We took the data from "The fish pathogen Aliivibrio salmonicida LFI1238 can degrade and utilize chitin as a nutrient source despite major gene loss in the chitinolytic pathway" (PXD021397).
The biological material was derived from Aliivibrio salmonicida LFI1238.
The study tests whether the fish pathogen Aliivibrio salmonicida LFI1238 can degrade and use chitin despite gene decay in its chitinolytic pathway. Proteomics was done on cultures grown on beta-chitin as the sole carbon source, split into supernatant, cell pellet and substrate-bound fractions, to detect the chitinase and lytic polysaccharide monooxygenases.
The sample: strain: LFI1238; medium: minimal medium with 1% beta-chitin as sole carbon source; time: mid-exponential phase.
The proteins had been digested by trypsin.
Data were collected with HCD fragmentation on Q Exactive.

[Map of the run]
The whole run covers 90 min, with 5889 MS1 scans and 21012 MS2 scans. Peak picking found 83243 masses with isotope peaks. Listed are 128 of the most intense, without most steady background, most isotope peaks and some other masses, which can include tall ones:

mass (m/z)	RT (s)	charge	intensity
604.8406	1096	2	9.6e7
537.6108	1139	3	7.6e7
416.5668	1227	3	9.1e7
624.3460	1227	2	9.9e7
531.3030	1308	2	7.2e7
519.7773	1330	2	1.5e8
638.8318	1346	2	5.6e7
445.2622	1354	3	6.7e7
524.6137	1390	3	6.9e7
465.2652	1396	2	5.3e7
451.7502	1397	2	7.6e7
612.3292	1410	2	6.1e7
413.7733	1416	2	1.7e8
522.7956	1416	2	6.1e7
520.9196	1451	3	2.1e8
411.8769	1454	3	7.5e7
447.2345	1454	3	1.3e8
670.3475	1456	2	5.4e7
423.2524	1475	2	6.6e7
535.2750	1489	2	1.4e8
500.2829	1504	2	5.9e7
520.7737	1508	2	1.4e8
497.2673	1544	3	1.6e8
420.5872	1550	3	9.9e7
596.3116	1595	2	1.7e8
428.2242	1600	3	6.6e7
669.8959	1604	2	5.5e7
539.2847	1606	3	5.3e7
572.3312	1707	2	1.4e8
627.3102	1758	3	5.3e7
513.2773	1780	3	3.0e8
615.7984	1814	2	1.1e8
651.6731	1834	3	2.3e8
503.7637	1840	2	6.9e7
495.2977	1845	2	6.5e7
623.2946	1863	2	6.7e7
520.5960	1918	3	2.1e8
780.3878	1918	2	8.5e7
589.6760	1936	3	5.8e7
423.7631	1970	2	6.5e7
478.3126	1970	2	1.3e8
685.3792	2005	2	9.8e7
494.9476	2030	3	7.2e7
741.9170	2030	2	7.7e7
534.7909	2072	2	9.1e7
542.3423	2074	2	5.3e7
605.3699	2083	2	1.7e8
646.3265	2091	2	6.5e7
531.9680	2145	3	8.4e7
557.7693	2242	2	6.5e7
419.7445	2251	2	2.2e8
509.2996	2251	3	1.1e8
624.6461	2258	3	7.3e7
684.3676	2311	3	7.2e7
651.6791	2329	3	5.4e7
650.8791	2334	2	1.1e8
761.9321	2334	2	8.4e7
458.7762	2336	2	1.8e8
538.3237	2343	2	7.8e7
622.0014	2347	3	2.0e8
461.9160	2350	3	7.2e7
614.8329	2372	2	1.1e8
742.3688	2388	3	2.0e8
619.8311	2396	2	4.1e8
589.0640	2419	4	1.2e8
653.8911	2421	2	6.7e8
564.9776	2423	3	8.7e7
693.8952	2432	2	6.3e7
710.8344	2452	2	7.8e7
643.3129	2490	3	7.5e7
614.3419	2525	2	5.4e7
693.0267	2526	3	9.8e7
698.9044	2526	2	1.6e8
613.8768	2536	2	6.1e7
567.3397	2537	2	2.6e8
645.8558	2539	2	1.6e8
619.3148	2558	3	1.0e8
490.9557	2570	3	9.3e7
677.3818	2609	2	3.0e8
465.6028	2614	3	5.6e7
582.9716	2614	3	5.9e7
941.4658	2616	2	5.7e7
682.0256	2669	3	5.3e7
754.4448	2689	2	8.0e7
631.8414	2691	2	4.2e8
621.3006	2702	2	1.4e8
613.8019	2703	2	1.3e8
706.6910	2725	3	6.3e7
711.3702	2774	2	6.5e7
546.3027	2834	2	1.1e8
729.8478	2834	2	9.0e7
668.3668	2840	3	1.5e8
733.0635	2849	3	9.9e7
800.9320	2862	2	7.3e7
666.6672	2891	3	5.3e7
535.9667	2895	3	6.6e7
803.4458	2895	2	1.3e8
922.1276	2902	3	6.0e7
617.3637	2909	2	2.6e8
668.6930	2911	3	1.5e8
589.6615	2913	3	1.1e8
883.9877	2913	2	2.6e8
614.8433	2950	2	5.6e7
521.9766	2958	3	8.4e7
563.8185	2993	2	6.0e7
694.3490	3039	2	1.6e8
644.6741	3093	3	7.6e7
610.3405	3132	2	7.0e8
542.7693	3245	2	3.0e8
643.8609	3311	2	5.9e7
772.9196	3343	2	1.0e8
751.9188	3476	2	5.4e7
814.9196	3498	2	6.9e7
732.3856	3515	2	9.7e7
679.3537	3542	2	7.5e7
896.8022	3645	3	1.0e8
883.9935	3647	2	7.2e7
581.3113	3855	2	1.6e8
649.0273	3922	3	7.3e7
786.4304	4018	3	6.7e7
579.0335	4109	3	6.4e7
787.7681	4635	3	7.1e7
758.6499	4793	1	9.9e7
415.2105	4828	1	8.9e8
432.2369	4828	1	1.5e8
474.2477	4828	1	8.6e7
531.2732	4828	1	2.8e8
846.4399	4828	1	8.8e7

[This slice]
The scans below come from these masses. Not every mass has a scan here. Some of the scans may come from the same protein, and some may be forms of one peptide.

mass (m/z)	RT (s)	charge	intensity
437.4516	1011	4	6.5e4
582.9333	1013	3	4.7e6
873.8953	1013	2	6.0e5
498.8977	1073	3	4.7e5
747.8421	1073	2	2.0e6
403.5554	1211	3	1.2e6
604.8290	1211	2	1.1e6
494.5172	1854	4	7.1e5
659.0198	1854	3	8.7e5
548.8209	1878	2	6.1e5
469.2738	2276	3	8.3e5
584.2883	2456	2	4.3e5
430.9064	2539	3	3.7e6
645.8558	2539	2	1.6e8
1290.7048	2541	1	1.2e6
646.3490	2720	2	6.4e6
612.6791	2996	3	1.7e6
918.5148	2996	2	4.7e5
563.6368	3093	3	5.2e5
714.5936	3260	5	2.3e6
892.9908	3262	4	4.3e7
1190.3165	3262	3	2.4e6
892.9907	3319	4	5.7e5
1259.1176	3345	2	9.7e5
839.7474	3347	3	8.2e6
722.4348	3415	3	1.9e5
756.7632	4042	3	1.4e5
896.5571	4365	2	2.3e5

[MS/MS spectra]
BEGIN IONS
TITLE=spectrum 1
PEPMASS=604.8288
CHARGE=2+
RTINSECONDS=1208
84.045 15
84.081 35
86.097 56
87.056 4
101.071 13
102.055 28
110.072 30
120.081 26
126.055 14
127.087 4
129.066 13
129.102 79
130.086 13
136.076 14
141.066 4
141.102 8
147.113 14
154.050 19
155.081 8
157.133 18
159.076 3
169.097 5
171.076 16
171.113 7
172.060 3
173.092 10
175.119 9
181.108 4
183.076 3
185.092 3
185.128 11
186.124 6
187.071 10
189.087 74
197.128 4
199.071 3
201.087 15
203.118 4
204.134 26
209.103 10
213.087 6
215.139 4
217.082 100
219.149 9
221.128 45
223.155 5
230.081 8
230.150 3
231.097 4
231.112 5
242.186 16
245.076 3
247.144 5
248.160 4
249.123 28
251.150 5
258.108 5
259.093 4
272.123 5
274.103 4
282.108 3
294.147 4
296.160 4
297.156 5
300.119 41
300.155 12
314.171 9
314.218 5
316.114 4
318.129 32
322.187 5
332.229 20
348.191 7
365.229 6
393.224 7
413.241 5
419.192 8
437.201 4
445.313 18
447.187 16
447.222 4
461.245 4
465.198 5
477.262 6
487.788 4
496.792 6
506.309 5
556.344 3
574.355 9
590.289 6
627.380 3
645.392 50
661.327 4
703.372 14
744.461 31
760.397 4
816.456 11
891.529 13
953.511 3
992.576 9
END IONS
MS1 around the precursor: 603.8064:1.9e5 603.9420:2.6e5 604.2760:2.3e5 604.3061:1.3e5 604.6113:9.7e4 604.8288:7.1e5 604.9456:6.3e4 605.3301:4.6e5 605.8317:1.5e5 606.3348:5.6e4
Ions assigned: 147.113 y1, 204.134 y2, 332.229 y3, 445.313 y4, 574.355 y5, 645.392 y6, 744.461 y7, 891.529 y8, 992.576 y9, 496.792 y9^2+, 217.082 b2, 318.129 b3, 465.198 b4, 129.102 y1-H2O, 130.086 y1-NH3, 186.124 y2-H2O, 314.218 y3-H2O, 556.344 y5-H2O, 627.380 y6-H2O, 487.788 y9-H2O^2+, 199.071 b2-H2O, 300.119 b3-H2O, 447.187 b4-H2O, 189.087 a2, 437.201 a4, 171.113 internal-VA, 173.092 internal-AE-CO, 183.076 internal-AE-H2O, 201.087 internal-AE, 213.087 internal-ET-H2O, 219.149 internal-FV-CO, 221.128 internal-TF-CO, 231.097 internal-ET, 231.112 internal-TF-H2O, 242.186 internal-LK, 247.144 internal-FV, 249.123 internal-TF, 296.160 internal-AEL-H2O, 300.155 internal-VAE, 314.171 internal-AEL, 348.191 internal-TFV, 413.241 internal-VAEL, 447.222 internal-FVAE, 84.045 Imm-E-H2O, 84.081 Imm-K-NH3, 86.097 Imm-L/I, 102.055 Imm-E, 120.081 Imm-F
Candidate: SETFVAELKGK
Conf.: firm, 99%
Alternatives: none in contention

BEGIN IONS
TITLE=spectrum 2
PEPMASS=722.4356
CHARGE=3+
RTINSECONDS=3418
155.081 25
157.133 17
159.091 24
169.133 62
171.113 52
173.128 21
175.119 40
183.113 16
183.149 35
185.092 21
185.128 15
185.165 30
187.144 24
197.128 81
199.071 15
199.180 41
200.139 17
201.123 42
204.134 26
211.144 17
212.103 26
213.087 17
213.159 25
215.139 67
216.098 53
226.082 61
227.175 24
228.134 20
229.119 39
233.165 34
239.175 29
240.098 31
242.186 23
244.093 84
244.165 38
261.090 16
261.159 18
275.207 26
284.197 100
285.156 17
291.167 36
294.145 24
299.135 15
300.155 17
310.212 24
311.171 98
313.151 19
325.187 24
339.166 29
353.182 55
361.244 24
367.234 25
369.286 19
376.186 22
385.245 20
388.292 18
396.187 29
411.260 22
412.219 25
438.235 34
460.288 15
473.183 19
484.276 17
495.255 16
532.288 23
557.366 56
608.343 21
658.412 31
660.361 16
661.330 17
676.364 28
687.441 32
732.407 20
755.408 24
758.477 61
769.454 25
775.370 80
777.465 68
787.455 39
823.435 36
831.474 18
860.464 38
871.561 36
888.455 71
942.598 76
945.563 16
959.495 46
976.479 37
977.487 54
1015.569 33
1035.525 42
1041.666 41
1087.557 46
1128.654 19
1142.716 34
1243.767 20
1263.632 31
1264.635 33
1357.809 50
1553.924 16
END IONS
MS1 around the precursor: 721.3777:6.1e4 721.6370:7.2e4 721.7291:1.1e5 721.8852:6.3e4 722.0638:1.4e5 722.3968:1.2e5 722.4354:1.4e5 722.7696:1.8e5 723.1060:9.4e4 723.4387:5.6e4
Ions assigned: 275.207 y2, 388.292 y3, 687.441 y6, 758.477 y7, 871.561 y8, 942.598 y9, 1041.666 y10, 1142.716 y11, 1243.767 y12, 1357.809 y13, 1553.924 y15, 777.465 y15^2+, 171.113 b2, 284.197 b3
Candidate: IGIITNPVNTTVAIAAEVLKK
Conf.: firm, 98%
Alternatives: none in contention

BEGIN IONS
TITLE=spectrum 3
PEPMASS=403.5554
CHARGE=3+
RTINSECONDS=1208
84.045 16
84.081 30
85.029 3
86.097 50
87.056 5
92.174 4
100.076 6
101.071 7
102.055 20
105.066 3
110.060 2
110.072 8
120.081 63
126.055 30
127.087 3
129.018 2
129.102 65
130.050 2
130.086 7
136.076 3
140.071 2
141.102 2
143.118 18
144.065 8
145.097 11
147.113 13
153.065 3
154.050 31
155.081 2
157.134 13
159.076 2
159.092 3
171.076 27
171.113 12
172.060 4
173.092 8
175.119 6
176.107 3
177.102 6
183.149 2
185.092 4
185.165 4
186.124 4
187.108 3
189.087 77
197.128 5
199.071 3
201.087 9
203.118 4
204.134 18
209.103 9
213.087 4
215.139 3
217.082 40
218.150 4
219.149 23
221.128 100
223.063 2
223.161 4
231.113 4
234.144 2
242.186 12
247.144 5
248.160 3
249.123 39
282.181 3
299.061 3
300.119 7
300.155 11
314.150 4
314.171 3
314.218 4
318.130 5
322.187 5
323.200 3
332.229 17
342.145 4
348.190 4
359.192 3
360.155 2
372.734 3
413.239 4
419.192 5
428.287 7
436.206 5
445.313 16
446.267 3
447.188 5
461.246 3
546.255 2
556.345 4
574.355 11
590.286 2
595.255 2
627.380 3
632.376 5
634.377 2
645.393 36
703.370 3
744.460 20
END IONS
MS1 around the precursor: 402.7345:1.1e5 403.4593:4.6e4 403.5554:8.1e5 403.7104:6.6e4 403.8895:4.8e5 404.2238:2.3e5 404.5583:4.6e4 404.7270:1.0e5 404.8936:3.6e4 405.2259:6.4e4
Same neutral mass as scan 1, at another charge and at about the same time. Shared peaks include that scan's b3, y1, y2, y3, y4, y5, y6 and y7.
Ions assigned: 147.113 y1, 204.134 y2, 332.229 y3, 445.313 y4, 223.161 y4^2+, 574.355 y5, 645.393 y6, 323.200 y6^2+, 744.460 y7, 372.734 y7^2+, 446.267 y8^2+, 217.082 b2, 318.130 b3, 129.102 y1-H2O, 130.086 y1-NH3, 186.124 y2-H2O, 187.108 y2-NH3, 314.218 y3-H2O, 428.287 y4-NH3, 556.345 y5-H2O, 627.380 y6-H2O, 199.071 b2-H2O, 300.119 b3-H2O, 447.188 b4-H2O, 546.255 b5-H2O, 189.087 a2, 300.155 internal-VAE, 314.171 internal-AEL, 348.190 internal-TFV, 413.239 internal-VAEL, 84.045 Imm-E-H2O, 84.081 Imm-K-NH3, 86.097 Imm-L/I, 102.055 Imm-E, 120.081 Imm-F
Candidate: SETFVAELKGK
Conf.: firm, 99%
Alternatives: none in contention

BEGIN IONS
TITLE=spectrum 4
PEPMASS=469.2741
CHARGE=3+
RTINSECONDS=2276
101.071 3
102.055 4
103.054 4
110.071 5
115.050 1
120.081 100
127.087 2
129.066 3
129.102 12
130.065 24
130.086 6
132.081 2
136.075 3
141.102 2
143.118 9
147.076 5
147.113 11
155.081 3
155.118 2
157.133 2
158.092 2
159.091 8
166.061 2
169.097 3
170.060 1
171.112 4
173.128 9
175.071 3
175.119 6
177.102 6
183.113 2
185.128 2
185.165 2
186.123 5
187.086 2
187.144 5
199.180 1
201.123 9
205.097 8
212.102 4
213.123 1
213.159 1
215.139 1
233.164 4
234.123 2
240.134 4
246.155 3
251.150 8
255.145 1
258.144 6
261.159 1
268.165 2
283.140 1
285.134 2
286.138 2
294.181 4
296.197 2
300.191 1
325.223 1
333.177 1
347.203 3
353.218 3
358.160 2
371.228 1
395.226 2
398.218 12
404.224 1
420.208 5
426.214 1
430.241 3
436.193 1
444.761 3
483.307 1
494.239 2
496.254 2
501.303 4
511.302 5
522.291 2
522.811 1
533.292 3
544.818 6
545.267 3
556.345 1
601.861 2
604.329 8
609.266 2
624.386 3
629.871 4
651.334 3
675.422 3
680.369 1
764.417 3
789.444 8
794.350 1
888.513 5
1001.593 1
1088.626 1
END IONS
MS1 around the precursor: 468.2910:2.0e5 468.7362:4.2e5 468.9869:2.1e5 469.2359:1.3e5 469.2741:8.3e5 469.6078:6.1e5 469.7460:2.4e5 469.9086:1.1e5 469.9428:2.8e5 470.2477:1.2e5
Ions assigned: 147.113 y1, 333.177 y3, 420.208 y4, 533.292 y5, 604.329 y6, 789.444 y7, 395.226 y7^2+, 888.513 y8, 444.761 y8^2+, 1001.593 y9, 501.303 y9^2+, 1088.626 y10, 544.818 y10^2+, 629.871 y12^2+, 205.097 b2, 129.102 y1-H2O, 130.086 y1-NH3, 258.144 y2-H2O, 187.086 b2-H2O, 177.102 a2, 143.118 internal-GL-CO, 157.133 internal-AL-CO, 171.112 internal-GL, 173.128 internal-LS-CO, 183.113 internal-LS-H2O, 185.128 internal-AL, 185.165 internal-LV-CO, 201.123 internal-LS, 213.159 internal-LV, 300.191 internal-SLV, 371.228 internal-GLSL, 102.055 Imm-E, 120.081 Imm-F
Candidate: FGLSLVK[Carbamidomethyl]ALSGEK
Conf.: good, 90%
Alternatives: none in contention

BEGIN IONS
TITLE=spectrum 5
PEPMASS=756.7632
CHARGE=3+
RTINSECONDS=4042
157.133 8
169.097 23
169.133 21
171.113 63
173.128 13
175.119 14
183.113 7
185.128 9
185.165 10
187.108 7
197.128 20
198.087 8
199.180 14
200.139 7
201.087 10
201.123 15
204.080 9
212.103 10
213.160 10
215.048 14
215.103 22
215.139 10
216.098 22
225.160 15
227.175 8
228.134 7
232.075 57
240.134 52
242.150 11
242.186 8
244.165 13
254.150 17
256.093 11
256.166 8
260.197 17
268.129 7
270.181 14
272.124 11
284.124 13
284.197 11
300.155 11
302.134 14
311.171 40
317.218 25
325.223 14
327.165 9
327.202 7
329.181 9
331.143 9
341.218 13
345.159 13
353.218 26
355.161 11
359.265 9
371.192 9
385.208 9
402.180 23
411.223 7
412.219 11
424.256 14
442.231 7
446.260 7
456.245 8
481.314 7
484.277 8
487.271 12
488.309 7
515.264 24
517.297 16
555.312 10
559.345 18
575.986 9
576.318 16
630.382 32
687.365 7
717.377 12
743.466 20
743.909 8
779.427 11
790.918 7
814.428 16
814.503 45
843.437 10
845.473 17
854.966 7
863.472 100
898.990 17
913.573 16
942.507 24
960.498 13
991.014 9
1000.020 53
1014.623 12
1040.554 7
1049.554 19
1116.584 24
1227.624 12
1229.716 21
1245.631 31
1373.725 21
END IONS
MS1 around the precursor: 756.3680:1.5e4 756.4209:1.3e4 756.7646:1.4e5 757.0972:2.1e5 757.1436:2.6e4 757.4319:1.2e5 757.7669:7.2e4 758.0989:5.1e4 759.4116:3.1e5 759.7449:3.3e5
Ions assigned: 260.197 y2, 359.265 y3, 488.309 y4, 559.345 y5, 630.382 y6, 743.466 y7, 814.503 y8, 913.573 y9, 1014.623 y10, 1229.716 y12, 232.075 b2, 345.159 b3, 402.180 b4, 515.264 b5, 843.437 b8, 242.186 y2-H2O, 204.080 a2, 487.271 a5, 256.166 internal-AIA, 272.124 internal-AAE, 284.197 internal-IGI, 300.155 internal-AEV, 311.171 internal-NPV, 327.202 internal-AIAA, 329.181 internal-ITN, 331.143 internal-C[Carbamidomethyl]IG, 371.192 internal-AAEV, 385.208 internal-IAAE, 412.219 internal-TNPV
Candidate: AC[Carbamidomethyl]IGIITNPVNTTVAIAAEVLK
Conf.: firm, 99%
Alternatives: none in contention

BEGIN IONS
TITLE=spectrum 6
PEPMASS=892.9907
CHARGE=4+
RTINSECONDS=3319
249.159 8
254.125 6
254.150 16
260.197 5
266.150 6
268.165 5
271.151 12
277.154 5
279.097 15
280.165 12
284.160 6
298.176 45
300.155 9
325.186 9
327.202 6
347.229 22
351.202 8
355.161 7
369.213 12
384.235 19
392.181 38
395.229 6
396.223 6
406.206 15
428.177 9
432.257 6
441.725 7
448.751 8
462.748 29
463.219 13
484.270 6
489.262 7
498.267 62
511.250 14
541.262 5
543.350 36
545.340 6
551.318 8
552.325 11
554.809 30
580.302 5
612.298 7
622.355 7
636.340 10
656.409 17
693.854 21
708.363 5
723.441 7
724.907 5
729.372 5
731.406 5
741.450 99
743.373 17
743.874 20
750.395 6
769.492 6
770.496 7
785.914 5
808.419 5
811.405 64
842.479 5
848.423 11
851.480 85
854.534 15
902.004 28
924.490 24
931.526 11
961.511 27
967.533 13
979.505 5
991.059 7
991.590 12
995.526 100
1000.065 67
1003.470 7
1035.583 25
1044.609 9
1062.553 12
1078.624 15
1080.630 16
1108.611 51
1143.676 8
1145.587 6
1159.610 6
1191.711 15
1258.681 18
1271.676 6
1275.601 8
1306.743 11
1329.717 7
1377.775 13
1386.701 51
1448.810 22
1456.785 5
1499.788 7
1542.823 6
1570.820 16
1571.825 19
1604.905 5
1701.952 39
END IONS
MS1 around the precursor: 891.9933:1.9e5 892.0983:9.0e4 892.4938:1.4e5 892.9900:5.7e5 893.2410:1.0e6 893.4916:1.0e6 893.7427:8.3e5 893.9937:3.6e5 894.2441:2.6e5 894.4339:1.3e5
Ions assigned: 260.197 y2, 347.229 y3, 543.350 y5, 741.450 y7, 854.534 y8, 991.590 y9, 1078.624 y10, 1191.711 y11, 1306.743 y12, 1377.775 y13, 1448.810 y14, 724.907 y14^2+, 1604.905 y16, 1701.952 y17, 851.480 y17^2+, 902.004 y18^2+, 1000.065 y20^2+, 1035.583 y21^2+, 271.151 b2, 384.235 b3, 552.325 b5, 811.405 b8, 406.206 b8^2+, 924.490 b9, 462.748 b9^2+, 995.526 b10, 498.267 b10^2+, 1108.611 b11, 554.809 b11^2+, 1271.676 b12, 636.340 b12^2+, 1386.701 b13, 693.854 b13^2+, 1499.788 b14, 750.395 b14^2+, 1570.820 b15, 785.914 b15^2+, 723.441 y7-H2O, 842.479 y17-H2O^2+, 991.059 y20-H2O^2+, 254.125 b2-NH3, 489.262 b10-H2O^2+, 967.533 a10, 1542.823 a15, 249.159 internal-LY-CO, 254.150 internal-PGV, 266.150 internal-PVS-H2O, 268.165 internal-APV, 277.154 internal-LY, 279.097 internal-YD, 280.165 internal-PVT-H2O, 284.160 internal-PVS, 298.176 internal-PVT, 300.155 internal-DLA, 325.186 internal-PGVA, 369.213 internal-APVT, 392.181 internal-LYD, 395.229 internal-PVTP, 396.223 internal-PGVAA, 428.177 internal-PAGSD, 463.219 internal-ALYD, 511.250 internal-PGVAAD, 541.262 internal-PAGSDL, 551.318 internal-PVTPGV, 1571.825 b15 isotope
Candidate: NRLPAGSDLALYDIAPVTPGVAADLSHIPTPVSIK
Conf.: firm, 99%
Alternatives: none in contention

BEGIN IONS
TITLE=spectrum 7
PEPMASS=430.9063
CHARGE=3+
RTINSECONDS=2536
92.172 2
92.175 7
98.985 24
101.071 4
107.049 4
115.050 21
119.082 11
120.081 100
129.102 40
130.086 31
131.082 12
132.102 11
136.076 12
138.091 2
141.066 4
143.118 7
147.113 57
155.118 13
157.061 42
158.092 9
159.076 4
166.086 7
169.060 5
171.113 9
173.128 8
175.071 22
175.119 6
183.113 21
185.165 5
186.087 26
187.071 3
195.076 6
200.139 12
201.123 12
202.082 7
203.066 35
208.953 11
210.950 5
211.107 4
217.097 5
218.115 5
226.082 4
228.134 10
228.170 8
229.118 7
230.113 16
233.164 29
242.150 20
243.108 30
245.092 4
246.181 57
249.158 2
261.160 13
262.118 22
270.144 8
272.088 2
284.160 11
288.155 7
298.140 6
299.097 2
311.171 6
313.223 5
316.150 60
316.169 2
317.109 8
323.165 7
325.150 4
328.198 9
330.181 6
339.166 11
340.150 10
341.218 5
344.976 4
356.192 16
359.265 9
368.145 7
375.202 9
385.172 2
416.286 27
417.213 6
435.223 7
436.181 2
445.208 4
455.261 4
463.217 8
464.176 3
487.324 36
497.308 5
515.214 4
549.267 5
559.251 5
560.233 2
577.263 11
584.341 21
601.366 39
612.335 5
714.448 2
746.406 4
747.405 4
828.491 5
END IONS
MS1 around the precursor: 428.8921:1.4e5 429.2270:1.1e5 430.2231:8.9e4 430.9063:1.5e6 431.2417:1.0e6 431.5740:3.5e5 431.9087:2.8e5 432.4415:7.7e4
Ions assigned: 147.113 y1, 246.181 y2, 359.265 y3, 416.286 y4, 487.324 y5, 601.366 y6, 714.448 y7, 828.491 y8, 203.066 b2, 316.150 b3, 463.217 b4, 577.263 b5, 129.102 y1-H2O, 130.086 y1-NH3, 228.170 y2-H2O, 584.341 y6-NH3, 298.140 b3-H2O, 445.208 b4-H2O, 559.251 b5-H2O, 560.233 b5-NH3, 175.071 a2, 288.155 a3, 435.223 a4, 549.267 a5, 143.118 internal-GI-CO, 158.092 internal-NA-CO, 171.113 internal-GI, 186.087 internal-NA, 200.139 internal-NI-CO, 201.123 internal-DL-CO, 228.134 internal-NI, 229.118 internal-DL, 233.164 internal-LF-CO, 242.150 internal-AGI, 243.108 internal-NAG, 261.160 internal-LF, 262.118 internal-FN, 341.218 internal-AGIV, 356.192 internal-INAG, 375.202 internal-LFN, 120.081 Imm-F
Candidate: SDLFNINAGIVK
Conf.: firm, 99%
Alternatives: none in contention

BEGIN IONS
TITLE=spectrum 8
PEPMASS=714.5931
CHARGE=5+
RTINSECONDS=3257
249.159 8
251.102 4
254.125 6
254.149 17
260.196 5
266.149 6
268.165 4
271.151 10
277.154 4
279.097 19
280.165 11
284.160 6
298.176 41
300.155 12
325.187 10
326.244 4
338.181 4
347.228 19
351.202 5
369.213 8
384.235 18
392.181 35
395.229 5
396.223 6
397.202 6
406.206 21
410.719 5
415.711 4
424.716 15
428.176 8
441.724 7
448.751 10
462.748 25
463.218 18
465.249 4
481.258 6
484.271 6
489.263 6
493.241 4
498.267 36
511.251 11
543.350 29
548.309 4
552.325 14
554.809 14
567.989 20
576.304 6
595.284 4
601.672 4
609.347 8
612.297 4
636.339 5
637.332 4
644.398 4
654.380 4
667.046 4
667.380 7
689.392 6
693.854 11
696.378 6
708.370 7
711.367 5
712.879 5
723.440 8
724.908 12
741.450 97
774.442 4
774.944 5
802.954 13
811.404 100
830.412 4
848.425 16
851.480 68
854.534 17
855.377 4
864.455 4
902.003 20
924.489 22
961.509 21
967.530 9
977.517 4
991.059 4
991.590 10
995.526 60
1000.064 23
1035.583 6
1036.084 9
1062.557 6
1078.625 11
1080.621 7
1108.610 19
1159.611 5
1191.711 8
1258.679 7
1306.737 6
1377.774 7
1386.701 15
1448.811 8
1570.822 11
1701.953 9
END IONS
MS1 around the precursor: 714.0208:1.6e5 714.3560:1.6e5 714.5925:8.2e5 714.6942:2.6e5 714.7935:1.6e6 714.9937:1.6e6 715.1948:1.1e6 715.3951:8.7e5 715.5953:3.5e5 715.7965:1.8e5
Same neutral mass as scan 6, at another charge. Shared peaks include scan 6's y13, y14, y14^2+, y17, y17^2+, y18^2+, y20^2+ and y21^2+.
Ions assigned: 260.196 y2, 347.228 y3, 543.350 y5, 644.398 y6, 741.450 y7, 854.534 y8, 991.590 y9, 1078.625 y10, 1191.711 y11, 1306.737 y12, 1377.774 y13, 689.392 y13^2+, 1448.811 y14, 724.908 y14^2+, 774.442 y15^2+, 802.954 y16^2+, 1701.953 y17, 851.480 y17^2+, 567.989 y17^3+, 902.003 y18^2+, 601.672 y18^3+, 1000.064 y20^2+, 667.046 y20^3+, 1035.583 y21^2+, 271.151 b2, 384.235 b3, 552.325 b5, 609.347 b6, 696.378 b7, 811.404 b8, 406.206 b8^2+, 924.489 b9, 462.748 b9^2+, 995.526 b10, 498.267 b10^2+, 1108.610 b11, 554.809 b11^2+, 636.339 b12^2+, 1386.701 b13, 693.854 b13^2+, 1570.822 b15, 723.440 y7-H2O, 991.059 y20-H2O^2+, 254.125 b2-NH3, 397.202 b8-H2O^2+, 977.517 b10-H2O, 489.263 b10-H2O^2+, 967.530 a10, 1080.621 a11, 249.159 internal-LY-CO, 251.102 internal-YD-CO, 254.149 internal-PGV, 266.149 internal-PVS-H2O, 268.165 internal-APV, 277.154 internal-LY, 279.097 internal-YD, 280.165 internal-PVT-H2O, 284.160 internal-PVS, 298.176 internal-PVT, 300.155 internal-DLA, 325.187 internal-PGVA, 338.181 internal-LSH, 369.213 internal-APVT, 392.181 internal-LYD, 395.229 internal-PVTP, 396.223 internal-PGVAA, 428.176 internal-PAGSD, 463.218 internal-ALYD, 511.251 internal-PGVAAD, 667.380 y20^3+ isotope, 774.944 y15^2+ isotope, 1036.084 y21^2+ isotope
Candidate: NRLPAGSDLALYDIAPVTPGVAADLSHIPTPVSIK
Conf.: firm, 99%
Alternatives: none in contention

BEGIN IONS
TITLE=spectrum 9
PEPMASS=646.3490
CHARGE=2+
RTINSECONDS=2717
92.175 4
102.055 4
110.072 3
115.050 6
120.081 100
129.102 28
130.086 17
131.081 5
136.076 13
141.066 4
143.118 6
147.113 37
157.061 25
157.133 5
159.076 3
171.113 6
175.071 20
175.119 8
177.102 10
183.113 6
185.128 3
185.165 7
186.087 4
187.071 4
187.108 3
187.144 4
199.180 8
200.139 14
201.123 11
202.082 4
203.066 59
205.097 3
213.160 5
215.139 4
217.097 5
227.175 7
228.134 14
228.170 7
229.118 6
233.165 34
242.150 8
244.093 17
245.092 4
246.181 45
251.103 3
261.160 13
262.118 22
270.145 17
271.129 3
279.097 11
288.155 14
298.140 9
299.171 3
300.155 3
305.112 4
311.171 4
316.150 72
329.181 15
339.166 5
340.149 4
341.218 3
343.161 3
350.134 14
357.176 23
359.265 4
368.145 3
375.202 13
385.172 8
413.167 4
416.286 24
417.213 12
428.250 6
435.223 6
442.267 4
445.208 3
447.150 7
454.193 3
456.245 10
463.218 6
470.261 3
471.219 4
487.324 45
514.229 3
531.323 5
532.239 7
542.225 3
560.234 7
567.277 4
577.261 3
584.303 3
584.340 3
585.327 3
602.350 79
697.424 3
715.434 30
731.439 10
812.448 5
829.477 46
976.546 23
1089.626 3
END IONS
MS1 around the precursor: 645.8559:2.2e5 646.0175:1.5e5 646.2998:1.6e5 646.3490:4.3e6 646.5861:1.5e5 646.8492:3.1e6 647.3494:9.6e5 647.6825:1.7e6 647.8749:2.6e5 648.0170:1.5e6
Against scan 7, this peptide measures about 0.99 Da heavier. The peaks in common include scan 7's b3, b4, b5, y1, y2, y3, y4 and y5. Shifted by that mass: that scan's y6 to 602.350, y7 to 715.434, y8 to 829.477.
Ions assigned: 147.113 y1, 246.181 y2, 359.265 y3, 416.286 y4, 487.324 y5, 602.350 y6, 715.434 y7, 829.477 y8, 976.546 y9, 1089.626 y10, 203.066 b2, 316.150 b3, 463.218 b4, 577.261 b5, 129.102 y1-H2O, 130.086 y1-NH3, 228.170 y2-H2O, 585.327 y6-NH3, 812.448 y8-NH3, 298.140 b3-H2O, 445.208 b4-H2O, 560.234 b5-NH3, 175.071 a2, 288.155 a3, 435.223 a4, 143.118 internal-GI-CO, 159.076 internal-N[Deamidated]A-CO, 171.113 internal-GI, 185.165 internal-IV-CO, 187.071 internal-N[Deamidated]A, 200.139 internal-NI-CO, 201.123 internal-DL-CO, 213.160 internal-IV, 228.134 internal-NI, 229.118 internal-DL, 233.165 internal-LF-CO, 242.150 internal-AGI, 244.093 internal-N[Deamidated]AG, 261.160 internal-LF, 262.118 internal-FN, 300.155 internal-IN[Deamidated]A, 341.218 internal-AGIV, 343.161 internal-NIN[Deamidated], 357.176 internal-IN[Deamidated]AG, 375.202 internal-LFN, 120.081 Imm-F
Candidate: SDLFNIN[Deamidated]AGIVK
Conf.: firm, 99%
Alternatives: none in contention

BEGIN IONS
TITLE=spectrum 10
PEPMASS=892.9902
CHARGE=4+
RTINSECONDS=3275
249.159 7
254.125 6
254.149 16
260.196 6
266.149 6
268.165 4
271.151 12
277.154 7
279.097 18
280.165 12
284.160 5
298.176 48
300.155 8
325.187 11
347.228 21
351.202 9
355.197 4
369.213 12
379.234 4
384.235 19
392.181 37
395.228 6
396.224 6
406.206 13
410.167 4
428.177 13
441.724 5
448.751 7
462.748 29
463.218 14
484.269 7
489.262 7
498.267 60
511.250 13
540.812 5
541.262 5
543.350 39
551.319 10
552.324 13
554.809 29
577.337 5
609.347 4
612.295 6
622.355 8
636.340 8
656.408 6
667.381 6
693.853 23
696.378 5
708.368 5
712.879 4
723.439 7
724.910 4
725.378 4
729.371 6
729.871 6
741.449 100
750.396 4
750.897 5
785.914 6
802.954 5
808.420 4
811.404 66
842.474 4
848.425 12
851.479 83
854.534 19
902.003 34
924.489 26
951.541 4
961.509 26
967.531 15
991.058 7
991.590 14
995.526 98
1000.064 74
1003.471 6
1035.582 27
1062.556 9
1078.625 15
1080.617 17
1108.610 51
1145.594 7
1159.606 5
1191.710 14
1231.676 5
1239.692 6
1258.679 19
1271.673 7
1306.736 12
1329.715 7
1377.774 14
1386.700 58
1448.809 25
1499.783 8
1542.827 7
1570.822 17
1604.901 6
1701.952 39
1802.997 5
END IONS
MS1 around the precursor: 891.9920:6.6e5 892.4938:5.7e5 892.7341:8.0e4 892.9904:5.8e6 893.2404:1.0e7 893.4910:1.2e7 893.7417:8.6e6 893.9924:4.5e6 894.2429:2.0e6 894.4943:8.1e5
The same precursor as scan 6. The peaks in common include scan 6's y14, y14^2+, y16, y17, y17^2+, y18^2+, y20^2+ and y21^2+.
Ions assigned: 260.196 y2, 347.228 y3, 543.350 y5, 741.449 y7, 854.534 y8, 991.590 y9, 1078.625 y10, 1191.710 y11, 1306.736 y12, 1377.774 y13, 1448.809 y14, 724.910 y14^2+, 1604.901 y16, 802.954 y16^2+, 1701.952 y17, 851.479 y17^2+, 1802.997 y18, 902.003 y18^2+, 951.541 y19^2+, 1000.064 y20^2+, 1035.582 y21^2+, 271.151 b2, 384.235 b3, 552.324 b5, 609.347 b6, 696.378 b7, 811.404 b8, 406.206 b8^2+, 924.489 b9, 462.748 b9^2+, 995.526 b10, 498.267 b10^2+, 1108.610 b11, 554.809 b11^2+, 1271.673 b12, 636.340 b12^2+, 1386.700 b13, 693.853 b13^2+, 1499.783 b14, 750.396 b14^2+, 1570.822 b15, 785.914 b15^2+, 723.439 y7-H2O, 842.474 y17-H2O^2+, 991.058 y20-H2O^2+, 254.125 b2-NH3, 489.262 b10-H2O^2+, 967.531 a10, 1080.617 a11, 1542.827 a15, 249.159 internal-LY-CO, 254.149 internal-PGV, 266.149 internal-PVS-H2O, 268.165 internal-APV, 277.154 internal-LY, 279.097 internal-YD, 280.165 internal-PVT-H2O, 284.160 internal-PVS, 298.176 internal-PVT, 300.155 internal-DLA, 325.187 internal-PGVA, 355.197 internal-VTPG, 369.213 internal-APVT, 392.181 internal-LYD, 395.228 internal-PVTP, 396.224 internal-PGVAA, 428.177 internal-PAGSD, 463.218 internal-ALYD, 511.250 internal-PGVAAD, 541.262 internal-PAGSDL, 551.319 internal-PVTPGV, 750.897 b14^2+ isotope
Candidate: NRLPAGSDLALYDIAPVTPGVAADLSHIPTPVSIK
Conf.: firm, 99%
Alternatives: none in contention

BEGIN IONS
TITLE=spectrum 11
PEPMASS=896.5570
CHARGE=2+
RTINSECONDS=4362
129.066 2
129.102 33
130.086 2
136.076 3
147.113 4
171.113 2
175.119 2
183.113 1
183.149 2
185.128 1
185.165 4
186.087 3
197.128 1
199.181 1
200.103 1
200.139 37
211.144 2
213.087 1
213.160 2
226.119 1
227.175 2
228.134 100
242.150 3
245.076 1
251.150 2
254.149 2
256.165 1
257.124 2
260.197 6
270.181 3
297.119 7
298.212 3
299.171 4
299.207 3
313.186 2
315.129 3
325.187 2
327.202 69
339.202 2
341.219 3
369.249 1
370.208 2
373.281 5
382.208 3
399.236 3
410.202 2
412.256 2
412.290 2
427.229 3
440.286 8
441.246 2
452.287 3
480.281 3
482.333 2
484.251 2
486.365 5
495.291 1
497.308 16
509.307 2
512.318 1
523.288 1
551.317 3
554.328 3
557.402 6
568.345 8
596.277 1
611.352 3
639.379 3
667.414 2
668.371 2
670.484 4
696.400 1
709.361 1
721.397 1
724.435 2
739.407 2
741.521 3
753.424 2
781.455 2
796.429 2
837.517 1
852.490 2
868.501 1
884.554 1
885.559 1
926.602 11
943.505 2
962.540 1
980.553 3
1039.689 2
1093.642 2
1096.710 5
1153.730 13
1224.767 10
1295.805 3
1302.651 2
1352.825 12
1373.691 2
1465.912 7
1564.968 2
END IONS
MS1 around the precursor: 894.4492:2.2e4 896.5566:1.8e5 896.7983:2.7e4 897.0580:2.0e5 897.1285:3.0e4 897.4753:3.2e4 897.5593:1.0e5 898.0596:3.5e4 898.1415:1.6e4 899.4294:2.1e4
Ions assigned: 147.113 y1, 260.197 y2, 373.281 y3, 486.365 y4, 557.402 y5, 670.484 y6, 741.521 y7, 926.602 y9, 1039.689 y10, 1096.710 y11, 1153.730 y12, 1224.767 y13, 1295.805 y14, 1352.825 y15, 1465.912 y16, 1564.968 y17, 228.134 b2, 327.202 b3, 440.286 b4, 497.308 b5, 568.345 b6, 639.379 b7, 696.400 b8, 753.424 b9, 130.086 y1-NH3, 129.102 a1, 200.139 a2, 299.207 a3, 412.290 a4, 129.066 internal-GA, 171.113 internal-AV, 185.128 internal-AL, 185.165 internal-VI-CO, 186.087 internal-GQ, 199.181 internal-LL-CO, 200.103 internal-QA, 213.160 internal-VI, 227.175 internal-LL, 242.150 internal-IGA, 256.165 internal-ALA, 257.124 internal-GQA, 270.181 internal-VIG, 298.212 internal-LAL, 299.171 internal-IGQ, 313.186 internal-QAL, 341.219 internal-AVIG, 369.249 internal-ALAL, 370.208 internal-IGQA
Candidate: [Carbamidomethyl]-VAVIGAAGGIGQALALLLK
Conf.: fair, 70%
Alternatives: another sequence or form (speculative, 30%)

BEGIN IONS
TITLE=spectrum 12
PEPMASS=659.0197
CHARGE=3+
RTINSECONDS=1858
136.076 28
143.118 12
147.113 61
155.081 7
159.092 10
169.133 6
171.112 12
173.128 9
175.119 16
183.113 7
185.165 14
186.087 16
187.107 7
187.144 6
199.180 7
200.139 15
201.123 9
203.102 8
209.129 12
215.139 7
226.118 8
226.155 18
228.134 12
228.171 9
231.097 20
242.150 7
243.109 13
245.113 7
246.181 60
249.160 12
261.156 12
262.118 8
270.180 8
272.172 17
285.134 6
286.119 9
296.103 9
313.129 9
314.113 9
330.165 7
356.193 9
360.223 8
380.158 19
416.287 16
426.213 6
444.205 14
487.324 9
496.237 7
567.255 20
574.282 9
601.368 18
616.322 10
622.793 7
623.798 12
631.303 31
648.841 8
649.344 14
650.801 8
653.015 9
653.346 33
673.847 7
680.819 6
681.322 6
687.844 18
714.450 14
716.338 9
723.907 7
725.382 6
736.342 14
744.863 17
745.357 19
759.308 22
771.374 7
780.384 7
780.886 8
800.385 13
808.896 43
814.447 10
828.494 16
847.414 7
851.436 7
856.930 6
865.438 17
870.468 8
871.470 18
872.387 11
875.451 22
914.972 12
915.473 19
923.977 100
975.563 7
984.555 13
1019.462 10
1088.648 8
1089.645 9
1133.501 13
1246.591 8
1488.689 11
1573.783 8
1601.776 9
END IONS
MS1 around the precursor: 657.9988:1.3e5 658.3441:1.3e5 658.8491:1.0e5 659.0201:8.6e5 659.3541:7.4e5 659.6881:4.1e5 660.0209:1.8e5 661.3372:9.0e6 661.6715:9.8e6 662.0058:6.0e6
Relative to scan 7, the neutral mass is about 684.34 Da heavier. The peaks in common include that scan's y1, y2, y4, y5, y6, y7 and y8.
Ions assigned: 147.113 y1, 246.181 y2, 416.287 y4, 487.324 y5, 601.368 y6, 714.450 y7, 828.494 y8, 975.563 y9, 1088.648 y10, 723.907 y13^2+, 875.451 y16^2+, 923.977 y17^2+, 616.322 y17^3+, 226.155 b2, 444.205 b8^2+, 574.282 b10^2+, 631.303 b11^2+, 687.844 b12^2+, 744.863 b13^2+, 780.384 b14^2+, 808.896 b15^2+, 865.438 b16^2+, 914.972 b17^2+, 228.171 y2-H2O, 915.473 y17-NH3^2+, 209.129 b2-NH3, 622.793 b11-NH3^2+, 771.374 b14-H2O^2+, 800.385 b15-NH3^2+, 856.930 b16-NH3^2+, 653.015 precursor-H2O^3+, 653.346 precursor-NH3^3+, 143.118 internal-GI-CO, 155.081 internal-PG, 171.112 internal-GI, 186.087 internal-NA, 200.139 internal-NI-CO, 228.134 internal-NI, 242.150 internal-AGI, 243.109 internal-NAG, 262.118 internal-FN, 270.180 internal-GIV, 356.193 internal-INAG, 780.886 b14^2+ isotope, 1089.645 y10 isotope
Candidate: KPGMDRSDLFNINAGIVK
Conf.: firm, 99%
Alternatives: none in contention

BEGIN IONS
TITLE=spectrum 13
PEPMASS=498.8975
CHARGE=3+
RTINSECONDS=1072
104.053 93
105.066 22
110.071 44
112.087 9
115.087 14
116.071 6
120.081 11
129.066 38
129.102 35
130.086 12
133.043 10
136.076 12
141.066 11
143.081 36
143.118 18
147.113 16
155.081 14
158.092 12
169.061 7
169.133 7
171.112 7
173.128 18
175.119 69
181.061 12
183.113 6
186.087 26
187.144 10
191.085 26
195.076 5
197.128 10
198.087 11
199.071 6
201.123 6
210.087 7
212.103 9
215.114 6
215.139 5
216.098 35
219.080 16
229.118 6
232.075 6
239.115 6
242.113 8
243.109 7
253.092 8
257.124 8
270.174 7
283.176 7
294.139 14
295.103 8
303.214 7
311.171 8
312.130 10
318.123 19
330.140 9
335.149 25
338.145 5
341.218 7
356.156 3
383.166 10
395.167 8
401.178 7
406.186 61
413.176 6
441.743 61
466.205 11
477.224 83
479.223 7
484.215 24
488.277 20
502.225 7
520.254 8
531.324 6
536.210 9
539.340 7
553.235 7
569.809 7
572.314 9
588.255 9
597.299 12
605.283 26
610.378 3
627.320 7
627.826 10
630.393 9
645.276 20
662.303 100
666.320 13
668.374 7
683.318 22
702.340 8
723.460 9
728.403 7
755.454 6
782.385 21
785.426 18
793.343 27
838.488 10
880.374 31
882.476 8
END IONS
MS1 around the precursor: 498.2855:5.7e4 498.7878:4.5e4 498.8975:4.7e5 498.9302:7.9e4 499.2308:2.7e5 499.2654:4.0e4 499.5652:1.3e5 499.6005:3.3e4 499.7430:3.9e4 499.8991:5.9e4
Ions assigned: 175.119 y1, 335.149 y2, 406.186 y3, 477.224 y4, 239.115 y4^2+, 605.283 y5, 662.303 y6, 793.343 y7, 880.374 y8, 129.066 b2, 186.087 b3, 243.109 b4, 330.140 b5, 401.178 b6, 502.225 b7, 702.340 b9, 318.123 y2-NH3, 588.255 y5-NH3, 645.276 y6-NH3, 312.130 b5-H2O, 383.166 b6-H2O, 484.215 b7-H2O, 597.299 b8-H2O, 158.092 a3, 215.114 a4, 115.087 internal-AA-CO, 143.081 internal-AA, 173.128 internal-LS-CO, 183.113 internal-LS-H2O, 187.144 internal-TL-CO, 191.085 internal-SM-CO, 197.128 internal-TL-H2O, 198.087 internal-GSA-H2O, 201.123 internal-LS, 215.139 internal-TL, 216.098 internal-GSA, 219.080 internal-SM, 232.075 internal-AC[Carbamidomethyl], 257.124 internal-GQA, 104.053 Imm-M, 112.087 Imm-R-NH3, 133.043 Imm-C(cam)
Candidate: AGGGSATLSMGQAAC[Carbamidomethyl]R
Conf.: firm, 99%
Alternatives: none in contention

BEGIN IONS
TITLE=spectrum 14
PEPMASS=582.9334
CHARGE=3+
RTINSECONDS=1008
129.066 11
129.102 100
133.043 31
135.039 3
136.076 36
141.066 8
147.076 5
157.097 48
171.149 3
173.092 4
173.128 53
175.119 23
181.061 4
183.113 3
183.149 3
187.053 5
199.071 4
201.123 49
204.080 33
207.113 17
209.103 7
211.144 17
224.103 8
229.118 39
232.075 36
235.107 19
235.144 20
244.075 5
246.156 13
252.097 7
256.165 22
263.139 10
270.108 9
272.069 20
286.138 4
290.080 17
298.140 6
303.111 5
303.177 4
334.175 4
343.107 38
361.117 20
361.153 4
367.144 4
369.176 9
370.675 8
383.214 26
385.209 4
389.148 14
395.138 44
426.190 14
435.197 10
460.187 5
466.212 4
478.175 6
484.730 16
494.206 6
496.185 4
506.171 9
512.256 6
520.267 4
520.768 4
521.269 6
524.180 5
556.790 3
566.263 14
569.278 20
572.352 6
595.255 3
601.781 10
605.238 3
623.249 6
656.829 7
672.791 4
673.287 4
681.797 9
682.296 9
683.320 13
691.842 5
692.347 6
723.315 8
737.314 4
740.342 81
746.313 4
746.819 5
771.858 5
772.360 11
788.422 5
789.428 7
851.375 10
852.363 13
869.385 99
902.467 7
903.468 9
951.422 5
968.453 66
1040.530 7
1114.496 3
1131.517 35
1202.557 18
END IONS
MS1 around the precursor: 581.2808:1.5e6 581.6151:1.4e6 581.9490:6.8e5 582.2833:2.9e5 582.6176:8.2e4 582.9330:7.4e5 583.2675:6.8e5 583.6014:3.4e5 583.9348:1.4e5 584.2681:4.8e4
Ions assigned: 175.119 y1, 246.156 y2, 383.214 y3, 512.256 y4, 569.278 y5, 683.320 y6, 740.342 y7, 370.675 y7^2+, 869.385 y8, 435.197 y8^2+, 968.453 y9, 484.730 y9^2+, 1131.517 y10, 566.263 y10^2+, 1202.557 y11, 601.781 y11^2+, 681.797 y12^2+, 746.313 y13^2+, 157.097 b2, 256.165 b3, 385.209 b4, 723.315 y7-NH3, 851.375 y8-H2O, 852.363 y8-NH3, 426.190 y8-H2O^2+, 951.422 y9-NH3, 1114.496 y10-NH3, 672.791 y12-H2O^2+, 673.287 y12-NH3^2+, 737.314 y13-H2O^2+, 129.102 a2, 201.123 internal-VE-CO, 204.080 internal-C[Carbamidomethyl]A-CO, 207.113 internal-AY-CO, 209.103 internal-HA, 229.118 internal-VE, 232.075 internal-C[Carbamidomethyl]A, 235.107 internal-AY, 235.144 internal-YV-CO, 263.139 internal-YV, 272.069 internal-EC[Carbamidomethyl]-H2O, 286.138 internal-VEG, 290.080 internal-EC[Carbamidomethyl], 334.175 internal-AYV, 343.107 internal-EC[Carbamidomethyl]A-H2O, 361.117 internal-EC[Carbamidomethyl]A, 389.148 internal-VEC[Carbamidomethyl], 395.138 internal-C[Carbamidomethyl]AY, 460.187 internal-VEC[Carbamidomethyl]A, 494.206 internal-C[Carbamidomethyl]AYV, 524.180 internal-EC[Carbamidomethyl]AY, 133.043 Imm-C(cam), 136.076 Imm-Y, 682.296 y12^2+ isotope, 746.819 y13^2+ isotope
Candidate: GVVEC[Carbamidomethyl]AYVEGNGEHAR
Conf.: firm, 99%
Alternatives: none in contention

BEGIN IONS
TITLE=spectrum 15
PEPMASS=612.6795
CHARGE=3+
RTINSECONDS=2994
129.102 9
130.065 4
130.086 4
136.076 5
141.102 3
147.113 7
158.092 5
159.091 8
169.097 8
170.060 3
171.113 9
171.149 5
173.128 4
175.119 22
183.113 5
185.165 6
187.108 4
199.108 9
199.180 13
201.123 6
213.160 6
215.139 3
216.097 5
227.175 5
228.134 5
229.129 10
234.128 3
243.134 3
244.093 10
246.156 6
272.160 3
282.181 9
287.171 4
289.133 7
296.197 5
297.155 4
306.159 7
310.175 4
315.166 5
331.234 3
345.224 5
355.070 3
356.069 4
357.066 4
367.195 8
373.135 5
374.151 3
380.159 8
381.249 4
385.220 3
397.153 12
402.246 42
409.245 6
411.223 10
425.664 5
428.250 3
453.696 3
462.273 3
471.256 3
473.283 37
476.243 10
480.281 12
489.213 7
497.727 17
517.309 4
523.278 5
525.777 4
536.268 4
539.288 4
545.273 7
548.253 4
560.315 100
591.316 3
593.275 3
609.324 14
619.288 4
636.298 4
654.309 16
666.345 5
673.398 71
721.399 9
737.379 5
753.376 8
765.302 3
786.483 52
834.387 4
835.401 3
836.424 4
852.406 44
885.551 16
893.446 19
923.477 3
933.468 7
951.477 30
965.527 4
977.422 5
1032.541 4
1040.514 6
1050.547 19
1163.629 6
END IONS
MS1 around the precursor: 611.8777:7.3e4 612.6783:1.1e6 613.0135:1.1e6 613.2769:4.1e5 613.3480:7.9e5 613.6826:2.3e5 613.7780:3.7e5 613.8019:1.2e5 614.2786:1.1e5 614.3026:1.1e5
Ions assigned: 175.119 y1, 246.156 y2, 345.224 y3, 402.246 y4, 473.283 y5, 560.315 y6, 673.398 y7, 786.483 y8, 885.551 y9, 199.108 b2, 367.195 b4, 480.281 b5, 609.324 b6, 666.345 b7, 737.379 b8, 852.406 b9, 951.477 b10, 1050.547 b11, 1163.629 b12, 158.092 y1-NH3, 229.129 y2-NH3, 385.220 y4-NH3, 462.273 b5-H2O, 591.316 b6-H2O, 933.468 b10-H2O, 1032.541 b11-H2O, 171.113 a2, 923.477 a10, 141.102 internal-PA-CO, 169.097 internal-PA, 173.128 internal-IS-CO, 183.113 internal-IS-H2O, 185.165 internal-VL-CO, 199.180 internal-LI-CO, 201.123 internal-IS, 213.160 internal-VL, 215.139 internal-LE-CO, 216.097 internal-SAG, 227.175 internal-LI, 228.134 internal-AGV, 243.134 internal-LE, 244.093 internal-GAD, 272.160 internal-ISA, 282.181 internal-PAL, 315.166 internal-SAGV, 373.135 internal-EGAD, 411.223 internal-PALE
Candidate: PTPALEGADVVLISAGVAR
Conf.: firm, 99%
Alternatives: none in contention

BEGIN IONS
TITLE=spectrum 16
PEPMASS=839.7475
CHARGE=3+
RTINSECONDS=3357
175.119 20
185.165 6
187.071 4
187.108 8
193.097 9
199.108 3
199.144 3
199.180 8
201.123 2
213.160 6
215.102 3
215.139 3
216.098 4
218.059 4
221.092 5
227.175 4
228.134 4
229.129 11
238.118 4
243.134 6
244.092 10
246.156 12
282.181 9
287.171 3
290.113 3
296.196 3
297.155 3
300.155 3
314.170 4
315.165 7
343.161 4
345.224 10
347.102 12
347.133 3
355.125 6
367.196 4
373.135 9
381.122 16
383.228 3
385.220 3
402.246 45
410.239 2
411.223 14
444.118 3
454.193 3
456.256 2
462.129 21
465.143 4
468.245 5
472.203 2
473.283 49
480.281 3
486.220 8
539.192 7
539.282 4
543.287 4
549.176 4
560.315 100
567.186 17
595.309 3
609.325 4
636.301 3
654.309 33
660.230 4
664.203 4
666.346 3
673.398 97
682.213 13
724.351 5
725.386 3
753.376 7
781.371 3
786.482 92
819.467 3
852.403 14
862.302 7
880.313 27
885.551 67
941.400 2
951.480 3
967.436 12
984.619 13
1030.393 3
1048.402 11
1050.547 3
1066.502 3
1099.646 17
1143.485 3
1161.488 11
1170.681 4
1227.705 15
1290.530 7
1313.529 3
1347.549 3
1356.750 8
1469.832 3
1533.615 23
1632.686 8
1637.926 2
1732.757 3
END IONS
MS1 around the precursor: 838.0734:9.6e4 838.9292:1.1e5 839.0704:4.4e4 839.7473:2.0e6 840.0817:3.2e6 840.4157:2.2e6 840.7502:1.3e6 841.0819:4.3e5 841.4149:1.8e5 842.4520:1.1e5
Relative to scan 15, the neutral mass is about 681.20 Da heavier. Recurring here: that scan's y2, y3, y4, y5, y6, y7, y8 and y9. Shifted by that mass: that scan's b2 to 880.313 (b8 here), b4 to 1048.402 (b10 here), b5 to 1161.488 (b11 here), b6 to 1290.530 (b12 here), b7 to 1347.549 (b13 here).
Ions assigned: 175.119 y1, 246.156 y2, 345.224 y3, 402.246 y4, 473.283 y5, 560.315 y6, 673.398 y7, 786.482 y8, 885.551 y9, 984.619 y10, 1099.646 y11, 1170.681 y12, 1227.705 y13, 1356.750 y14, 1469.832 y15, 1637.926 y17, 819.467 y17^2+, 221.092 b2, 381.122 b3, 567.186 b5, 682.213 b6, 880.313 b8, 1048.402 b10, 1161.488 b11, 1290.530 b12, 1347.549 b13, 1533.615 b15, 1632.686 b16, 229.129 y2-NH3, 385.220 y4-NH3, 456.256 y5-NH3, 543.287 y6-NH3, 549.176 b5-H2O, 664.203 b6-H2O, 862.302 b8-H2O, 1030.393 b10-H2O, 1143.485 b11-H2O, 193.097 a2, 539.192 a5, 185.165 internal-VL-CO, 187.071 internal-GE, 187.108 internal-DV-CO, 199.108 internal-PT, 199.144 internal-VV, 199.180 internal-LI-CO, 201.123 internal-IS, 213.160 internal-VL, 215.102 internal-DV, 215.139 internal-LE-CO, 216.098 internal-SAG, 218.059 internal-C[Carbamidomethyl]G, 227.175 internal-LI, 228.134 internal-AGV, 243.134 internal-LE, 244.092 internal-GAD, 282.181 internal-PAL, 300.155 internal-LEG, 314.170 internal-ALE, 315.165 internal-SAGV, 343.161 internal-GADV, 347.102 internal-C[Carbamidomethyl]GE, 367.196 internal-PTPA, 373.135 internal-EGAD, 383.228 internal-TPAL, 411.223 internal-PALE, 462.129 internal-C[Carbamidomethyl]GED, 468.245 internal-PALEG, 480.281 internal-PTPAL, 539.282 internal-PALEGA, 609.325 internal-PTPALE
Candidate: GYC[Carbamidomethyl]GEDPTPALEGADVVLISAGVAR
Conf.: firm, 99%
Alternatives: none in contention

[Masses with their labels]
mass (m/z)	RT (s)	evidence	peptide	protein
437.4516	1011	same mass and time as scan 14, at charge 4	GVVEC[Carbamidomethyl]AYVEGNGEHAR	mdh
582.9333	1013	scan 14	GVVEC[Carbamidomethyl]AYVEGNGEHAR	mdh
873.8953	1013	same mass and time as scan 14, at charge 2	GVVEC[Carbamidomethyl]AYVEGNGEHAR	mdh
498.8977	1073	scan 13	AGGGSATLSMGQAAC[Carbamidomethyl]R	mdh
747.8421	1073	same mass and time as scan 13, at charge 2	AGGGSATLSMGQAAC[Carbamidomethyl]R	mdh
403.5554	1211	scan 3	SETFVAELKGK	mdh
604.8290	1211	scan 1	SETFVAELKGK	mdh
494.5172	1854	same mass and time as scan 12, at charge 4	KPGMDRSDLFNINAGIVK	mdh
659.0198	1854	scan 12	KPGMDRSDLFNINAGIVK	mdh
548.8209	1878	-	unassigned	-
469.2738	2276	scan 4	FGLSLVK[Carbamidomethyl]ALSGEK	mdh
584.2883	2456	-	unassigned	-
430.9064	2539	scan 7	SDLFNINAGIVK	mdh
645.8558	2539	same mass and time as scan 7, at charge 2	SDLFNINAGIVK	mdh
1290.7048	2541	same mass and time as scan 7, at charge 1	SDLFNINAGIVK	mdh
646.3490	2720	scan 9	SDLFNIN[Deamidated]AGIVK	mdh
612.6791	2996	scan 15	PTPALEGADVVLISAGVAR	mdh
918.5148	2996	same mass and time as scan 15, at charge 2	PTPALEGADVVLISAGVAR	mdh
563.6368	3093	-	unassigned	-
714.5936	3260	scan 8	NRLPAGSDLALYDIAPVTPGVAADLSHIPTPVSIK	mdh
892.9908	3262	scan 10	NRLPAGSDLALYDIAPVTPGVAADLSHIPTPVSIK	mdh
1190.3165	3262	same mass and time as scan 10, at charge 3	NRLPAGSDLALYDIAPVTPGVAADLSHIPTPVSIK	mdh
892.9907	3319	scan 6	NRLPAGSDLALYDIAPVTPGVAADLSHIPTPVSIK	mdh
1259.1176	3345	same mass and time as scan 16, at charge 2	GYC[Carbamidomethyl]GEDPTPALEGADVVLISAGVAR	mdh
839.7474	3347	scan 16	GYC[Carbamidomethyl]GEDPTPALEGADVVLISAGVAR	mdh
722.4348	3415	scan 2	IGIITNPVNTTVAIAAEVLKK	mdh
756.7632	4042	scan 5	AC[Carbamidomethyl]IGIITNPVNTTVAIAAEVLK	mdh
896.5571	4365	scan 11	[Carbamidomethyl]-VAVIGAAGGIGQALALLLK (uncertain)	mdh, if the peptide is right

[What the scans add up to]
- Scans 1, 2, 3, 4, 5, 6, 7, 8, 9, 10, 12, 13, 14, 15 and 16: 11 peptides of Malate dehydrogenase (mdh, B6EL39). These scans cover residues 22-99, 112-134, 154-164 and 218-262 of its 311 residues. Scan 11 may belong here too.